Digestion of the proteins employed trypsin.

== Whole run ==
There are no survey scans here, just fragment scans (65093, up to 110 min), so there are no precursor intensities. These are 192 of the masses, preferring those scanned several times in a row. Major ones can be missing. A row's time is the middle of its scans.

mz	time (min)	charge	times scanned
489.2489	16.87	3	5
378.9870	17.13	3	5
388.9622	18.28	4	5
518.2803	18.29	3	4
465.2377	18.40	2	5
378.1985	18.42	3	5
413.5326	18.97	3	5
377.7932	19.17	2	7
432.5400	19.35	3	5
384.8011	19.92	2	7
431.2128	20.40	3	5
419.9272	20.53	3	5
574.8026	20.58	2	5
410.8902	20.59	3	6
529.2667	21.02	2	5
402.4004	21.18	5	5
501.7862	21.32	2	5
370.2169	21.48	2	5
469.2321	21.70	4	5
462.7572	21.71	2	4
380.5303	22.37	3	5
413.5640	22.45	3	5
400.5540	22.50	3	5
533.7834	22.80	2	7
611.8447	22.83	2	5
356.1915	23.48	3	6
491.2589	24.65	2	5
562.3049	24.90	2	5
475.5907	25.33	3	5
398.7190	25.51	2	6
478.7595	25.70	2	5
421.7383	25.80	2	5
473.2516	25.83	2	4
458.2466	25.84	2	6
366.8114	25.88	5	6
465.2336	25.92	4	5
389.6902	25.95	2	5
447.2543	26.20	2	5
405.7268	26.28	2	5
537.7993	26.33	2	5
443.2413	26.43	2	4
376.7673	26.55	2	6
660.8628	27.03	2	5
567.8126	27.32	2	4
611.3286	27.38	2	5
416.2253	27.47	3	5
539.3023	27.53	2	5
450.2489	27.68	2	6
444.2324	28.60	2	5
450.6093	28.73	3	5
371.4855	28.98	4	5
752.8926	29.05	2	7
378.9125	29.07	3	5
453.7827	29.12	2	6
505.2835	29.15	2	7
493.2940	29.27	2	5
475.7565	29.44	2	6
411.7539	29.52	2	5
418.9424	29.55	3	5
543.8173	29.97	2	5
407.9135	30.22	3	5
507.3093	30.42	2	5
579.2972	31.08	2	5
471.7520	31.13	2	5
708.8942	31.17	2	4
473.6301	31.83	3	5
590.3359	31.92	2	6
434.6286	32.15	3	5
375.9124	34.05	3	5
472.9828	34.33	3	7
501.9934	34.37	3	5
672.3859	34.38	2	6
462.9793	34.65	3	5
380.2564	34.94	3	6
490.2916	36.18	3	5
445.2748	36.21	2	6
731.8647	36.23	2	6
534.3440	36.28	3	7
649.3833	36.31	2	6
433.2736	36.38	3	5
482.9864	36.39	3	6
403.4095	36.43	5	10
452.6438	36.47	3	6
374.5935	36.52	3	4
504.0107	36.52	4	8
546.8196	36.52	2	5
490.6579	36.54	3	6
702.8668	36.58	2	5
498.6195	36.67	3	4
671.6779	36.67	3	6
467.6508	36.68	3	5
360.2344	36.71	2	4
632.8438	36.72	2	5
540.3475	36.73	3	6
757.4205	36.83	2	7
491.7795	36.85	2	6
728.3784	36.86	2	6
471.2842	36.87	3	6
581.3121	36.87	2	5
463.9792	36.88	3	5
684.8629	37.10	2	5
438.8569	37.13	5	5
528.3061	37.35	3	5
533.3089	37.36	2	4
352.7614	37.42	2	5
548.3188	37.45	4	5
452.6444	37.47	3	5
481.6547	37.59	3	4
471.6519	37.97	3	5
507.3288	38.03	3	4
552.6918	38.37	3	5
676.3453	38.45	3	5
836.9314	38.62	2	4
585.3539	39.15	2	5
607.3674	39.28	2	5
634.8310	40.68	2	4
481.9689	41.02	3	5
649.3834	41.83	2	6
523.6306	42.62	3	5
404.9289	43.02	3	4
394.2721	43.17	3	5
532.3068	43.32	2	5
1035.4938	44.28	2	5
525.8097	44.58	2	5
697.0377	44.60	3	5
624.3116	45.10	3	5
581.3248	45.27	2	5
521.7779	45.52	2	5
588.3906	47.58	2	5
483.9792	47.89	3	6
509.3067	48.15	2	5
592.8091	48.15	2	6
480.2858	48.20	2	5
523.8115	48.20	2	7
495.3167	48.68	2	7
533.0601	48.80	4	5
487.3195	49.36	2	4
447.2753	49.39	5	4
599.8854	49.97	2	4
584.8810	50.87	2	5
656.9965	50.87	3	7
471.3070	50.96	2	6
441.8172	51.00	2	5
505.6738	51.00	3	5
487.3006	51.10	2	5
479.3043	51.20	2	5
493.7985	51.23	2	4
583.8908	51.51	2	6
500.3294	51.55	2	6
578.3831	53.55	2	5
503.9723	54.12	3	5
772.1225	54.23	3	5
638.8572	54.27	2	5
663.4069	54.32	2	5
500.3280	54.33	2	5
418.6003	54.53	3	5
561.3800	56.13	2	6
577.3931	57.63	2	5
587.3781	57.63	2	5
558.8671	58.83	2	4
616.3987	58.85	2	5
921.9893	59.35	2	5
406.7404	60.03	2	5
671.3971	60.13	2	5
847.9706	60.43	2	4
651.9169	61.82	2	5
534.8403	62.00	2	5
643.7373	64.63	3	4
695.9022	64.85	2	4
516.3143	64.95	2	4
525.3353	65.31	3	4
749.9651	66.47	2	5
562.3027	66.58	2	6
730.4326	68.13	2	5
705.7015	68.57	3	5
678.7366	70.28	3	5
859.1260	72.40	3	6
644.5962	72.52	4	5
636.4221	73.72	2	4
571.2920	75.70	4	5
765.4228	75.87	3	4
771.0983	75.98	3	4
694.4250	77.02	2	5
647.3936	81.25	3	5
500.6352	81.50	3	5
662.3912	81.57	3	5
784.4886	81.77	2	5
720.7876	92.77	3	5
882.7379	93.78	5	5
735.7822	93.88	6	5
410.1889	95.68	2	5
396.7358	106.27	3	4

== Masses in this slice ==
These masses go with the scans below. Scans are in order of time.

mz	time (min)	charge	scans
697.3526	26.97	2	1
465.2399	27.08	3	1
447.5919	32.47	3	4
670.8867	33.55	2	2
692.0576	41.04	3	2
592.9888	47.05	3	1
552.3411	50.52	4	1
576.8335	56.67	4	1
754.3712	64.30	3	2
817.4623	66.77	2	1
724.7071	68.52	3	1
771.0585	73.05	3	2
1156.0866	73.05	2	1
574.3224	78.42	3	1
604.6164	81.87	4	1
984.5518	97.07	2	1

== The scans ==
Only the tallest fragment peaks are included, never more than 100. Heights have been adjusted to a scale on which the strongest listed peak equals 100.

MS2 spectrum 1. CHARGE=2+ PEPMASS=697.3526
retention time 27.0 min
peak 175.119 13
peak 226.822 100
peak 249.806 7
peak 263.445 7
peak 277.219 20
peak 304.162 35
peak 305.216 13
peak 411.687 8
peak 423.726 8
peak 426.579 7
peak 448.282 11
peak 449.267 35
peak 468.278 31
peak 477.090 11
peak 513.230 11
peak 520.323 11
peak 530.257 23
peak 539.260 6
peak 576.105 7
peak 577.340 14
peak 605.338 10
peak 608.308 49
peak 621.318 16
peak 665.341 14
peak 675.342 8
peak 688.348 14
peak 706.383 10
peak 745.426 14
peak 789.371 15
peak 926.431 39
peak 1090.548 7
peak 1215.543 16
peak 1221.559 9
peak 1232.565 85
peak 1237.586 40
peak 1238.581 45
Peak annotations: y1 at 175.119, y2 at 304.162, whole tag at 305.216, b5-H2O²⁺ at 423.726, b1 at 468.278, y4-NH3 at 513.230, y4 at 530.257, a2 at 577.340, b2 at 605.338, parent-H2O²⁺ at 688.348, b3 at 706.383, y7 at 789.371, y8 at 926.431, b7 at 1090.548
Best hit: (+304.21)-YHTASPEER
Confidence: 99%
Alternatives: none close

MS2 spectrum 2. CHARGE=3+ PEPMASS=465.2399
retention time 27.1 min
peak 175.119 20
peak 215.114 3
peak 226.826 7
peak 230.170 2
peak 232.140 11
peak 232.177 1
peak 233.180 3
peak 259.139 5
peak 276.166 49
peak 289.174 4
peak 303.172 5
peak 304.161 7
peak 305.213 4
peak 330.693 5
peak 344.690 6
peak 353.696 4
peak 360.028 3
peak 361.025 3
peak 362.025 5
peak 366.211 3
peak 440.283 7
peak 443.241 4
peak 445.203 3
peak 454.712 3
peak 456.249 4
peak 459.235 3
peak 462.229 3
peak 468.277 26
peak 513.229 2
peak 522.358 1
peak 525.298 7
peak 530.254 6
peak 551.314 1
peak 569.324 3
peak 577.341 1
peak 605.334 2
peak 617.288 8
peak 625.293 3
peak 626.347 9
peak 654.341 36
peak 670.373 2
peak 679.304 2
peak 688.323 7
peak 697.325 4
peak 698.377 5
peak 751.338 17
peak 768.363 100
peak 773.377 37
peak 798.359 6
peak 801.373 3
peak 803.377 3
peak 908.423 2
The same neutral mass as scan 1, at another charge and at about the same time. The peaks in common include that scan's b1, b2, y1, y2 and y4.
Peak annotations: y1 at 175.119, b2²⁺ at 303.172, y2 at 304.161, whole tag at 305.213, b3-H2O²⁺ at 344.690, b3²⁺ at 353.696, a1 at 440.283, y8-H2O²⁺ at 454.712, parent-H2O³⁺ at 459.235, b1 at 468.277, y4-NH3 at 513.229, y4 at 530.254, a2 at 577.341, b2 at 605.334, y5 at 617.288, y6 at 688.323, y8-H2O at 908.423
Best hit: (+304.21)-YHTASPEER
Confidence: 99%
Alternatives: none close

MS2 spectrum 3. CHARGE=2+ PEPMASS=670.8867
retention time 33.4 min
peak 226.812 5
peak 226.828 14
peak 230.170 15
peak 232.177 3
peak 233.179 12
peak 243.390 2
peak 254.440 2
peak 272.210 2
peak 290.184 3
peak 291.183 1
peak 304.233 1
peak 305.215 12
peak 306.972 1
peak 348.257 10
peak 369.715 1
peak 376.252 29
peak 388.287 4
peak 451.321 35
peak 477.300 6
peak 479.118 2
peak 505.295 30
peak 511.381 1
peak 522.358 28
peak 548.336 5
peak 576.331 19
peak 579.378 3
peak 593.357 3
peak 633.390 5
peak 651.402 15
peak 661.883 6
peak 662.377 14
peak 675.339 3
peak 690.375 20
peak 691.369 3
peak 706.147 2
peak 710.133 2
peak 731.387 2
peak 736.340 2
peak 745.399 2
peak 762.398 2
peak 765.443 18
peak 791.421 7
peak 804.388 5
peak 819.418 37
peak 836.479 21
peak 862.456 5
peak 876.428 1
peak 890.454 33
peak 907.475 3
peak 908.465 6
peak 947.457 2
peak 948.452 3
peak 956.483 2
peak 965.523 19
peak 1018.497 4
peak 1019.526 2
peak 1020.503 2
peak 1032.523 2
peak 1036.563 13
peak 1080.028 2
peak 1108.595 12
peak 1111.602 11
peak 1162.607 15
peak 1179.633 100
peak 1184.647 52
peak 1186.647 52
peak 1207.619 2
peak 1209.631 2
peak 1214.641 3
Peak annotations: whole tag at 305.215, a1 at 348.257, b1 at 376.252, y1 at 451.321, a2 at 477.300, b2 at 505.295, y2 at 522.358, a3 at 548.336, b3 at 576.331, y3-H2O at 633.390, y3 at 651.402, parent-H2O²⁺ at 661.883, parent-NH3²⁺ at 662.377, b4 at 690.375, y4 at 765.443, a5 at 791.421, b5 at 819.418, y5 at 836.479, a6 at 862.456, b6 at 890.454, y6 at 965.523
Best hit: (+304.21)-AEANEAK(+304.21)
Confidence: 99%
Alternatives: none close

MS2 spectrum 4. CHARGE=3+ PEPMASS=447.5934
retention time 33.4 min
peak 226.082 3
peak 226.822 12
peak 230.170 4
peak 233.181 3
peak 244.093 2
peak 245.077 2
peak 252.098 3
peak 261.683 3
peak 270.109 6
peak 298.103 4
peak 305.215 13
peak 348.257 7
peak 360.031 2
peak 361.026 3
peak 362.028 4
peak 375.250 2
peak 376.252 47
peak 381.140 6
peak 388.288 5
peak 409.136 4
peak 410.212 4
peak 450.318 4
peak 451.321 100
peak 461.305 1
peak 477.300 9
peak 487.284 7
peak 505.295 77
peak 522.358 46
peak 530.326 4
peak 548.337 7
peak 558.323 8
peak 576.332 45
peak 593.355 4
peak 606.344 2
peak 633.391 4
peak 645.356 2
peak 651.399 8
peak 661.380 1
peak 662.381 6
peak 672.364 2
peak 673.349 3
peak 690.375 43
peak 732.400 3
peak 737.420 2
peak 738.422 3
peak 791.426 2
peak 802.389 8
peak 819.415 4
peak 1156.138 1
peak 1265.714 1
The same neutral mass as scan 3, at another charge and at about the same time. Shared peaks include that scan's b1, b2, b3, b4, b5, y1, y2 and y3.
Peak annotations: NE-H2O internal at 226.082, NE internal at 244.093, y2²⁺ at 261.683, whole tag at 305.215, a1 at 348.257, b1 at 376.252, y1 at 451.321, a2 at 477.300, b2-H2O at 487.284, b2 at 505.295, y2 at 522.358, a3 at 548.337, b3-H2O at 558.323, b3 at 576.332, y3-H2O at 633.391, y3 at 651.399, a4 at 662.381, b4-H2O at 672.364, b4-NH3 at 673.349, b4 at 690.375, a5 at 791.426, b5-NH3 at 802.389, b5 at 819.415
Best hit: (+304.21)-AEANEAK(+304.21)
Confidence: 95%
Alternatives: none close

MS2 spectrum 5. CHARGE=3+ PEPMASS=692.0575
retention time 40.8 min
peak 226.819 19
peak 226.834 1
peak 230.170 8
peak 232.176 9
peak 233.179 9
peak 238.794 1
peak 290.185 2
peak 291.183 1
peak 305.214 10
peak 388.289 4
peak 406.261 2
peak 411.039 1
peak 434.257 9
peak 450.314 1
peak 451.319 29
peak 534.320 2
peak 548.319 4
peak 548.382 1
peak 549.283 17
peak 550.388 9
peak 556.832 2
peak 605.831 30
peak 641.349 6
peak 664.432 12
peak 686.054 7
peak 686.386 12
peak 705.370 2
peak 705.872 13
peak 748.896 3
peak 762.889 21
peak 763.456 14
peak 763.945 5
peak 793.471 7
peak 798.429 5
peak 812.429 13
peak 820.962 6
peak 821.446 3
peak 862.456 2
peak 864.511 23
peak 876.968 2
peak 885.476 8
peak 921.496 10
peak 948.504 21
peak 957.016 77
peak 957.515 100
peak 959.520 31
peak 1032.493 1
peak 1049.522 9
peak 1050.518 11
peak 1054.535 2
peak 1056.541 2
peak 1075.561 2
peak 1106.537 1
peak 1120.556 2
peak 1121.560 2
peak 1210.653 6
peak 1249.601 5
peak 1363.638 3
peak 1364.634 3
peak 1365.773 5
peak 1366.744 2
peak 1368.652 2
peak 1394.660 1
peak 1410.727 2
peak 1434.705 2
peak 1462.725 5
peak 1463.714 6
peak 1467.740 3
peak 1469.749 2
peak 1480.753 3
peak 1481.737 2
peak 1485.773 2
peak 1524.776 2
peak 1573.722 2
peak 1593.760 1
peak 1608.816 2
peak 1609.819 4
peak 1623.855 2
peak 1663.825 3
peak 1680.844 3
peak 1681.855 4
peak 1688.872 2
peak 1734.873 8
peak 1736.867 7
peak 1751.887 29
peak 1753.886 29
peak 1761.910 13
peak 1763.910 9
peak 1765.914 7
Peak annotations: whole tag at 305.214, a1 at 406.261, b1 at 434.257, y1 at 451.319, b4²⁺ at 548.319, b2 at 549.283, y2 at 550.388, b5²⁺ at 605.831, b6²⁺ at 641.349, y3 at 664.432, parent-H2O³⁺ at 686.054, parent-NH3³⁺ at 686.386, b7²⁺ at 705.872, b8²⁺ at 762.889, y4 at 793.471, b9²⁺ at 812.429, y9²⁺ at 820.962, y5 at 864.511, b5 at 1210.653, b7 at 1410.727, b8 at 1524.776, b9 at 1623.855
Best hit: (+304.21)-EDNK(+304.21)DAENVK(+304.21)
Confidence: 99%
Alternatives: none close

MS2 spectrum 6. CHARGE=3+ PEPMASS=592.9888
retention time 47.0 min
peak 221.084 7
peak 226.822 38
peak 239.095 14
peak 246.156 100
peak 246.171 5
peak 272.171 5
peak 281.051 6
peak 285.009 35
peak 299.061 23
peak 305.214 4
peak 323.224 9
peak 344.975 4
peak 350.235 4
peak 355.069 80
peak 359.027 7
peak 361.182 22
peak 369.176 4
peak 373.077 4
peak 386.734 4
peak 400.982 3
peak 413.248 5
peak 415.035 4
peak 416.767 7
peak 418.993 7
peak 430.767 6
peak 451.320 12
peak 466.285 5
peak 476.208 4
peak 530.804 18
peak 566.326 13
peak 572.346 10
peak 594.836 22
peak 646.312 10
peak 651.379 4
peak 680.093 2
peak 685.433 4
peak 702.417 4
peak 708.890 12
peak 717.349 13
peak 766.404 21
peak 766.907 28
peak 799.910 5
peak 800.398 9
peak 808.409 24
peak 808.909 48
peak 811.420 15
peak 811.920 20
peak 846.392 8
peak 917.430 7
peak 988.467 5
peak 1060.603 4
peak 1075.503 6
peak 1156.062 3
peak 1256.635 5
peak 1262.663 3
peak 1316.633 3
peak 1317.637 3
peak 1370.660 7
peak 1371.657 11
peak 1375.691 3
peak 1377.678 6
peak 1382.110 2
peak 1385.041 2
Peak annotations: y2 at 246.156, whole tag at 305.214, y3 at 361.182, b4-NH3²⁺ at 386.734, b5²⁺ at 430.767, b6²⁺ at 466.285, y4 at 476.208, b7²⁺ at 530.804, b8²⁺ at 566.326, b2-NH3 at 572.346, b9²⁺ at 594.836, y6 at 646.312, b10²⁺ at 651.379, b3-NH3 at 685.433, b11²⁺ at 708.890, y7 at 717.349, b12²⁺ at 766.404, b12²⁺ M+1 at 766.907, y8 at 846.392, y9 at 917.430, y10 at 988.467, b7 at 1060.603, y11 at 1075.503, y13 at 1316.633, y13 M+1 at 1317.637
Best hit: (+304.21)-RQLSAAEAGLDDAR
Confidence: 99%
Alternatives: none close

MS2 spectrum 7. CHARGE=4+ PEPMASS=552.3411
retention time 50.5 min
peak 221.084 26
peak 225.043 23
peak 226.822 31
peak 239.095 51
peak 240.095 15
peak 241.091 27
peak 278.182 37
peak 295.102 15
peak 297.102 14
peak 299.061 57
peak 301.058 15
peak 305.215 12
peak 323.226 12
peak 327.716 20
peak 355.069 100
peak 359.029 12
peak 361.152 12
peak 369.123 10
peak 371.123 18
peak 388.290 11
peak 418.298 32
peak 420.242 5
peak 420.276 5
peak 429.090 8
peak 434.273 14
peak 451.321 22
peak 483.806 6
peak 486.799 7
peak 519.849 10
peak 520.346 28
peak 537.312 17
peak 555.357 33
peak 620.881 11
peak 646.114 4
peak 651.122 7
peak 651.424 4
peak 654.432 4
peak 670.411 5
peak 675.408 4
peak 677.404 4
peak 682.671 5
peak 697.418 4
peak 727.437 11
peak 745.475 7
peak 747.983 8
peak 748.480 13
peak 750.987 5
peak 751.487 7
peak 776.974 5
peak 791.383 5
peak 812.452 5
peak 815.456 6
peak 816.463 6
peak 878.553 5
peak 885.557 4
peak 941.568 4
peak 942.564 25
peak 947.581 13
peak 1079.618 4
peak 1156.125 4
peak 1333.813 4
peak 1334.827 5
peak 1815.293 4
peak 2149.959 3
Peak annotations: b2²⁺ at 278.182, whole tag at 305.215, b3²⁺ at 327.716, b1 at 418.298, b5²⁺ at 434.273, y1 at 451.321, b6²⁺ at 483.806, b2 at 555.357, y5²⁺ at 620.881, b3 at 654.432, y6²⁺ at 670.411, y7²⁺ at 727.437, y8²⁺ at 776.974
Best hit: (+304.21)-IHVVNVNNK(+304.21)EK(+304.21)
Confidence: 99%
Alternatives: none close

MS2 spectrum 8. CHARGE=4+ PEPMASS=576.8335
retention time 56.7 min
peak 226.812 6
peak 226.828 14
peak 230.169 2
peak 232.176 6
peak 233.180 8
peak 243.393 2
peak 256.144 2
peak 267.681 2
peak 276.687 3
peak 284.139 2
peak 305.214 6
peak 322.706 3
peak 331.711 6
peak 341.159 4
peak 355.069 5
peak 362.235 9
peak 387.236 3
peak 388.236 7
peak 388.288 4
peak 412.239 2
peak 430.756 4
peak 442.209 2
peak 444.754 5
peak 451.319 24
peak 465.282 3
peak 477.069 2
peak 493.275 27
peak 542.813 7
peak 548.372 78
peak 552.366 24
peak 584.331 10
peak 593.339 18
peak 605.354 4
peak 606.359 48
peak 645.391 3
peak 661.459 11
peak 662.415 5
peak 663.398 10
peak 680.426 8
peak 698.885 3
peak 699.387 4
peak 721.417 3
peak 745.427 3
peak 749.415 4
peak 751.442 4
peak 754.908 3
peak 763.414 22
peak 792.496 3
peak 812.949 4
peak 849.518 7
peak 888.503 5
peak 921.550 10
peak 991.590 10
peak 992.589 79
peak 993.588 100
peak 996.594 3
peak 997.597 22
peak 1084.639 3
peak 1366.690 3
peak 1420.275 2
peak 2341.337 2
Peak annotations: PW-CO internal at 256.144, y2-H2O²⁺ at 267.681, y2²⁺ at 276.687, PW internal at 284.139, whole tag at 305.214, y3-H2O²⁺ at 331.711, PWG internal at 341.159, TPWG internal at 442.209, b5²⁺ at 444.754, y1 at 451.319, b6²⁺ at 493.275, b7²⁺ at 542.813, y2 at 552.366, b8-H2O²⁺ at 584.331, b8²⁺ at 593.339, y3-H2O at 662.415, y3-NH3 at 663.398, y3 at 680.426, b4 at 751.442, b11-NH3²⁺ at 754.908, b11²⁺ at 763.414, b12²⁺ at 812.949, b5 at 888.503, y12²⁺ at 993.588
Best hit: NFGK(+304.21)HPVTPWGVQTK(+304.21)
Confidence: 99%
Alternatives: none close

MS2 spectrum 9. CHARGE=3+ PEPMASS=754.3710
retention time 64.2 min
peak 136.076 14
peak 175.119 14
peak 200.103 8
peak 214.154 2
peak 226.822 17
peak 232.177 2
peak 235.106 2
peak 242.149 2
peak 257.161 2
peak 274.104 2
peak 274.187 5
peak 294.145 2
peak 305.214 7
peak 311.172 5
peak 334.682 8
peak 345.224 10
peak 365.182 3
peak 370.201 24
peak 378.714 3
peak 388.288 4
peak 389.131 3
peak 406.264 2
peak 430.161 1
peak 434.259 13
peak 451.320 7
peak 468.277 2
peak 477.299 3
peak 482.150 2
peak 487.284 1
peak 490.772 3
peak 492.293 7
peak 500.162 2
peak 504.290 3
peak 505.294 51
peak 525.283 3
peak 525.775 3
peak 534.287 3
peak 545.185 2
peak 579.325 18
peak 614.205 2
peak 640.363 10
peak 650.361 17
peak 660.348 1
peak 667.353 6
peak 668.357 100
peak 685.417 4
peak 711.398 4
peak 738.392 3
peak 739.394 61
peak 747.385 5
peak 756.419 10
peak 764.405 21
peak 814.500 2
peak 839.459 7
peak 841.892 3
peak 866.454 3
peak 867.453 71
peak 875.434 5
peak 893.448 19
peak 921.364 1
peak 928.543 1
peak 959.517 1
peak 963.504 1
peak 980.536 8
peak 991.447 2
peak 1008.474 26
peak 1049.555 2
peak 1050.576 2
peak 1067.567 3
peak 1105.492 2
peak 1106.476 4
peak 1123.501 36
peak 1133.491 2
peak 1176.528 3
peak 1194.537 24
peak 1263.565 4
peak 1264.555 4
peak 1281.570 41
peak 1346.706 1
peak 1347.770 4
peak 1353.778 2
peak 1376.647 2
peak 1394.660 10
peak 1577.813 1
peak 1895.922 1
Peak annotations: Y immonium at 136.076, y1 at 175.119, AQ internal at 200.103, QL-CO internal at 214.154, AY internal at 235.106, QL internal at 242.149, y2-NH3 at 257.161, SAD internal at 274.104, y2 at 274.187, whole tag at 305.214, y3 at 345.224, SADD internal at 389.131, a1 at 406.264, b1 at 434.259, a2 at 477.299, b2-H2O at 487.284, y4 at 492.293, b2 at 505.294, y5 at 579.325, a3 at 640.363, y6 at 650.361, b3 at 668.357, a4 at 711.398, b4 at 739.394, y7-NH3 at 747.385, y7 at 764.405, a5 at 839.459, b5 at 867.453, y8-H2O at 875.434, y8 at 893.448, b6-NH3 at 963.504, b6 at 980.536, y9-NH3 at 991.447, y9 at 1008.474, b7-H2O at 1049.555, b7 at 1067.567, y10-H2O at 1105.492, y10-NH3 at 1106.476, y10 at 1123.501, y11-H2O at 1176.528, y11 at 1194.537, y12-H2O at 1263.565, y12 at 1281.570, y13-H2O at 1376.647, y13 at 1394.660
Best hit: (+304.21)-EAYAQLSADDENASFAVR
Confidence: 99%
Alternatives: none close

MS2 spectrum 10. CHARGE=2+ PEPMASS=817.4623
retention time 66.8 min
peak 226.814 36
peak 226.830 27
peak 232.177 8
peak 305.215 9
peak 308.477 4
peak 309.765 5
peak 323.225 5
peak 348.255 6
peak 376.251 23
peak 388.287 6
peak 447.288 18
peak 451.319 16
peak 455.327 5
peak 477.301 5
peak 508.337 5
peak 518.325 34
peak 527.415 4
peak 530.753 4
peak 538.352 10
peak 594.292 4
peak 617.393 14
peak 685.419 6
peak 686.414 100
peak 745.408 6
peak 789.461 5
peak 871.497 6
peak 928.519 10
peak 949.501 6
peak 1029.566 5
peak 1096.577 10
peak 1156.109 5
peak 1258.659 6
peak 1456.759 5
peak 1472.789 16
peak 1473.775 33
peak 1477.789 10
Peak annotations: whole tag at 305.215, a1 at 348.255, b1 at 376.251, y1 at 451.319, b2 at 477.301, y2 at 538.352, y3 at 685.419, b5-H2O at 745.408, y4 at 871.497, y5 at 928.519, b6 at 949.501, y6 at 1029.566, b7 at 1096.577
Best hit: (+304.21)-ATQTGWFSK(+304.21)
Confidence: 99%
Alternatives: none close

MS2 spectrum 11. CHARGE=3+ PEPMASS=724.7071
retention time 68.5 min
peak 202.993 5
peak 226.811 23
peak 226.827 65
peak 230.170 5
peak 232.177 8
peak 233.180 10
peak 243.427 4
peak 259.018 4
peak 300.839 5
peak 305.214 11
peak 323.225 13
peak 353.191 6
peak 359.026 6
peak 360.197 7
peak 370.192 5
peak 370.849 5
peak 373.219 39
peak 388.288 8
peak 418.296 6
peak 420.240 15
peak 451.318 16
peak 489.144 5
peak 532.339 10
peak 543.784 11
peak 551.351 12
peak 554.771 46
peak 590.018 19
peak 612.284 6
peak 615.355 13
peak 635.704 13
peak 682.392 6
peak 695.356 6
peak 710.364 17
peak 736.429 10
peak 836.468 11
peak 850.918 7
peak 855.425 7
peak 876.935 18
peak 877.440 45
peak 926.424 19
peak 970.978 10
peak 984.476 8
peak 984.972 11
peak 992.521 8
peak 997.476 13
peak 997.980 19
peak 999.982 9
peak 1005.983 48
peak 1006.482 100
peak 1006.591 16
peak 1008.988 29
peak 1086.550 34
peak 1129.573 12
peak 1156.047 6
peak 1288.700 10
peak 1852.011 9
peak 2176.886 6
Peak annotations: no assignments
Best hit: unassigned

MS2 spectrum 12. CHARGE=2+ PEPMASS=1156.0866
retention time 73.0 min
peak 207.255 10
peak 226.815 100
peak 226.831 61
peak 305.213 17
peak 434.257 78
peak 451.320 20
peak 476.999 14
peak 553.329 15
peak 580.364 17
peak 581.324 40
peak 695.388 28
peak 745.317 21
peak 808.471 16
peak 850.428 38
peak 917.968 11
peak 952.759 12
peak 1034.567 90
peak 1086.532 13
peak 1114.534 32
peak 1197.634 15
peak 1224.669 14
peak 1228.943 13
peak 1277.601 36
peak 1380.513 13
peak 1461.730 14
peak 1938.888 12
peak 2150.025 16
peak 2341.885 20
Peak annotations: whole tag at 305.213, b1 at 434.257, y1 at 451.320, a2 at 553.329, y2 at 580.364, b2 at 581.324, y3 at 695.388, y4 at 808.471, b5 at 850.428, y6 at 1034.567, b7 at 1114.534, y7 at 1197.634, b8 at 1277.601, y9 at 1461.730
Best hit: (+304.21)-EFPGDTYYPEIDEK(+304.21)
Confidence: 99%
Alternatives: none close

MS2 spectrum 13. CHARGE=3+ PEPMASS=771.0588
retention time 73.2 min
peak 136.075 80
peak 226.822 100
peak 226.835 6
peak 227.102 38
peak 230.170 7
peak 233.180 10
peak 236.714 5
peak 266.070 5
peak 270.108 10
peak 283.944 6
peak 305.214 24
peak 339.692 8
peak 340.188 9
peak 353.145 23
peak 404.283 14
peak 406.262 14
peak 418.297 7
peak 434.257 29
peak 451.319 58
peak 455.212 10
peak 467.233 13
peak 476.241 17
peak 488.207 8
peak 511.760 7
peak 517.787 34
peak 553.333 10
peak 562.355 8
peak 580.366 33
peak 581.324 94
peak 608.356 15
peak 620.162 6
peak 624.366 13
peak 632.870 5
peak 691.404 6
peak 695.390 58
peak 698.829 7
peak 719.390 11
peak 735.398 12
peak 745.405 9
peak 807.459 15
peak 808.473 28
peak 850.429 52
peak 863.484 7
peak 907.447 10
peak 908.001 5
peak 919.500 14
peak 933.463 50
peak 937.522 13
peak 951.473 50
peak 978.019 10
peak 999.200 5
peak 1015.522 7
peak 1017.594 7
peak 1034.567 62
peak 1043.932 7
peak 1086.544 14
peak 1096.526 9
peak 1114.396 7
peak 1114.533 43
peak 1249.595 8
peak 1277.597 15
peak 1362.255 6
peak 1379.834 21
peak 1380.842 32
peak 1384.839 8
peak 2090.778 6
Same neutral mass as scan 12, at another charge and at about the same time. The peaks in common include that scan's b5, b7, b8, y1, y2, y3, y4 and y6.
Peak annotations: Y immonium at 136.075, PE internal at 227.102, PGD internal at 270.108, whole tag at 305.214, PEI internal at 340.188, a1 at 406.262, b1 at 434.257, y1 at 451.319, PEID internal at 455.212, y6²⁺ at 517.787, a2 at 553.333, y2-H2O at 562.355, y2 at 580.366, b2 at 581.324, y3 at 695.390, b4 at 735.398, y4 at 808.473, b5 at 850.429, y5-H2O at 919.500, b6-H2O at 933.463, y5 at 937.522, b6 at 951.473, y6 at 1034.567, a7 at 1086.544, b7-H2O at 1096.526, b7 at 1114.533, b8 at 1277.597
Best hit: (+304.21)-EFPGDTYYPEIDEK(+304.21)
Confidence: 99%
Alternatives: none close

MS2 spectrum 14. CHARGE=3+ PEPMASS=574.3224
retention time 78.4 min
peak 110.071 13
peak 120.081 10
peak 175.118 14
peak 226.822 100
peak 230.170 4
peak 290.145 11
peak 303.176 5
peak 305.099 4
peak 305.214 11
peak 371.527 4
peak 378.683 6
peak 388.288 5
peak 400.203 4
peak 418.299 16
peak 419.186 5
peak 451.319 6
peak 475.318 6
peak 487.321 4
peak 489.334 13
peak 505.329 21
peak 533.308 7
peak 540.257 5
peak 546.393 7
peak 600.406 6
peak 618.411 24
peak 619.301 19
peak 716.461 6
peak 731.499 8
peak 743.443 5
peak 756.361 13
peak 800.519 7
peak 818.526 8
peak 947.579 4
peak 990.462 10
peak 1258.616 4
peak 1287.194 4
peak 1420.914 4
Peak annotations: H immonium at 110.071, F immonium at 120.081, y1 at 175.118, y2 at 290.145, whole tag at 305.214, y6²⁺ at 378.683, b1 at 418.299, y3 at 419.186, b2-H2O at 487.321, b2 at 505.329, b3-H2O at 600.406, b3 at 618.411, y5 at 619.301, b4 at 731.499, y6 at 756.361, b5-H2O at 800.519, b5 at 818.526, b6-H2O at 947.579, y8 at 990.462
Best hit: (+304.21)-LSIISFHSLEDR
Confidence: 99%
Alternatives: none close

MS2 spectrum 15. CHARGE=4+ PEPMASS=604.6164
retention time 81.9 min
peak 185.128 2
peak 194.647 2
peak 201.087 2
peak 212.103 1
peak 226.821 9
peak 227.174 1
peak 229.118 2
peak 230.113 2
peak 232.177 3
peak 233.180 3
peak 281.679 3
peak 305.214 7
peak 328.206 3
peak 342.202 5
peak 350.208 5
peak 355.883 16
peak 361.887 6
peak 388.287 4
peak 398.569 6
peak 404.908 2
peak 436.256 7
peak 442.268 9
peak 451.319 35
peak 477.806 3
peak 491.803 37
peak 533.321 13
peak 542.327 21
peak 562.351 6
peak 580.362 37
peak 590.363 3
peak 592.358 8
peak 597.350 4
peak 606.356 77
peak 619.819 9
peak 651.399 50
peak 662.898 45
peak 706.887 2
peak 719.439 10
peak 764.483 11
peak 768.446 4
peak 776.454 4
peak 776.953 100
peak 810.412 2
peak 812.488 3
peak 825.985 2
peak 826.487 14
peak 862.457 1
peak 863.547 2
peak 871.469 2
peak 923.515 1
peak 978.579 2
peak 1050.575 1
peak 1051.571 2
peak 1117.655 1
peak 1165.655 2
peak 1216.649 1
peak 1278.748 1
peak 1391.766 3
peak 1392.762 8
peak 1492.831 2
Peak annotations: IA internal at 185.128, AE internal at 201.087, TQ-H2O internal at 212.103, LI internal at 227.174, ID internal at 229.118, TQ internal at 230.113, y2-H2O²⁺ at 281.679, whole tag at 305.214, LID internal at 342.202, b1 at 436.256, y1 at 451.319, b3²⁺ at 491.803, b4-H2O²⁺ at 533.321, b4²⁺ at 542.327, y2-H2O at 562.351, y2 at 580.362, b5-H2O²⁺ at 597.350, b5²⁺ at 606.356, y3 at 651.399, b6²⁺ at 662.898, b7²⁺ at 719.439, y4 at 764.483, b8-NH3²⁺ at 768.446, NK(+304.21)TQ internal at 776.454, b8²⁺ at 776.953, b9²⁺ at 826.487, y5 at 863.547, y6 at 978.579
Best hit: (+304.21)-MNK(+304.21)TQLIDVIAEK(+304.21)
Confidence: 99%
Alternatives: none close

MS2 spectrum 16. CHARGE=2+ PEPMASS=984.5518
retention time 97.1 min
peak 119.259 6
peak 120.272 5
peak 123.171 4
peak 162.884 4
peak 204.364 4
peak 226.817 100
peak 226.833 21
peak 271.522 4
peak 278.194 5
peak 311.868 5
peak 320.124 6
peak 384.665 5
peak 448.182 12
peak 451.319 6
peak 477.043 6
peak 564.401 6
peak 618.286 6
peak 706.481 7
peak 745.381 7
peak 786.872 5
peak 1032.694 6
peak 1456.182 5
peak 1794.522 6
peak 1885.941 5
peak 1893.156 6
Peak annotations: no assignments
Best hit: unknown

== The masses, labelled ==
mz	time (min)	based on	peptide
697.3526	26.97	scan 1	(+304.21)-YHTASPEER
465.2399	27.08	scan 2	(+304.21)-YHTASPEER
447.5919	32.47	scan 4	(+304.21)-AEANEAK(+304.21)
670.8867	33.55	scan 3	(+304.21)-AEANEAK(+304.21)
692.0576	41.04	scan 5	(+304.21)-EDNK(+304.21)DAENVK(+304.21)
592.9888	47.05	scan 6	(+304.21)-RQLSAAEAGLDDAR
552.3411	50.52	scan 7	(+304.21)-IHVVNVNNK(+304.21)EK(+304.21)
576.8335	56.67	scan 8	NFGK(+304.21)HPVTPWGVQTK(+304.21)
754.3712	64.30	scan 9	(+304.21)-EAYAQLSADDENASFAVR
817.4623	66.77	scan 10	(+304.21)-ATQTGWFSK(+304.21)
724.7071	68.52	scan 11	unlabelled
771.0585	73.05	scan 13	(+304.21)-EFPGDTYYPEIDEK(+304.21)
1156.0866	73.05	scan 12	(+304.21)-EFPGDTYYPEIDEK(+304.21)
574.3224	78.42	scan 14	(+304.21)-LSIISFHSLEDR
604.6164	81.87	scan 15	(+304.21)-MNK(+304.21)TQLIDVIAEK(+304.21)
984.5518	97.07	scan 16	unlabelled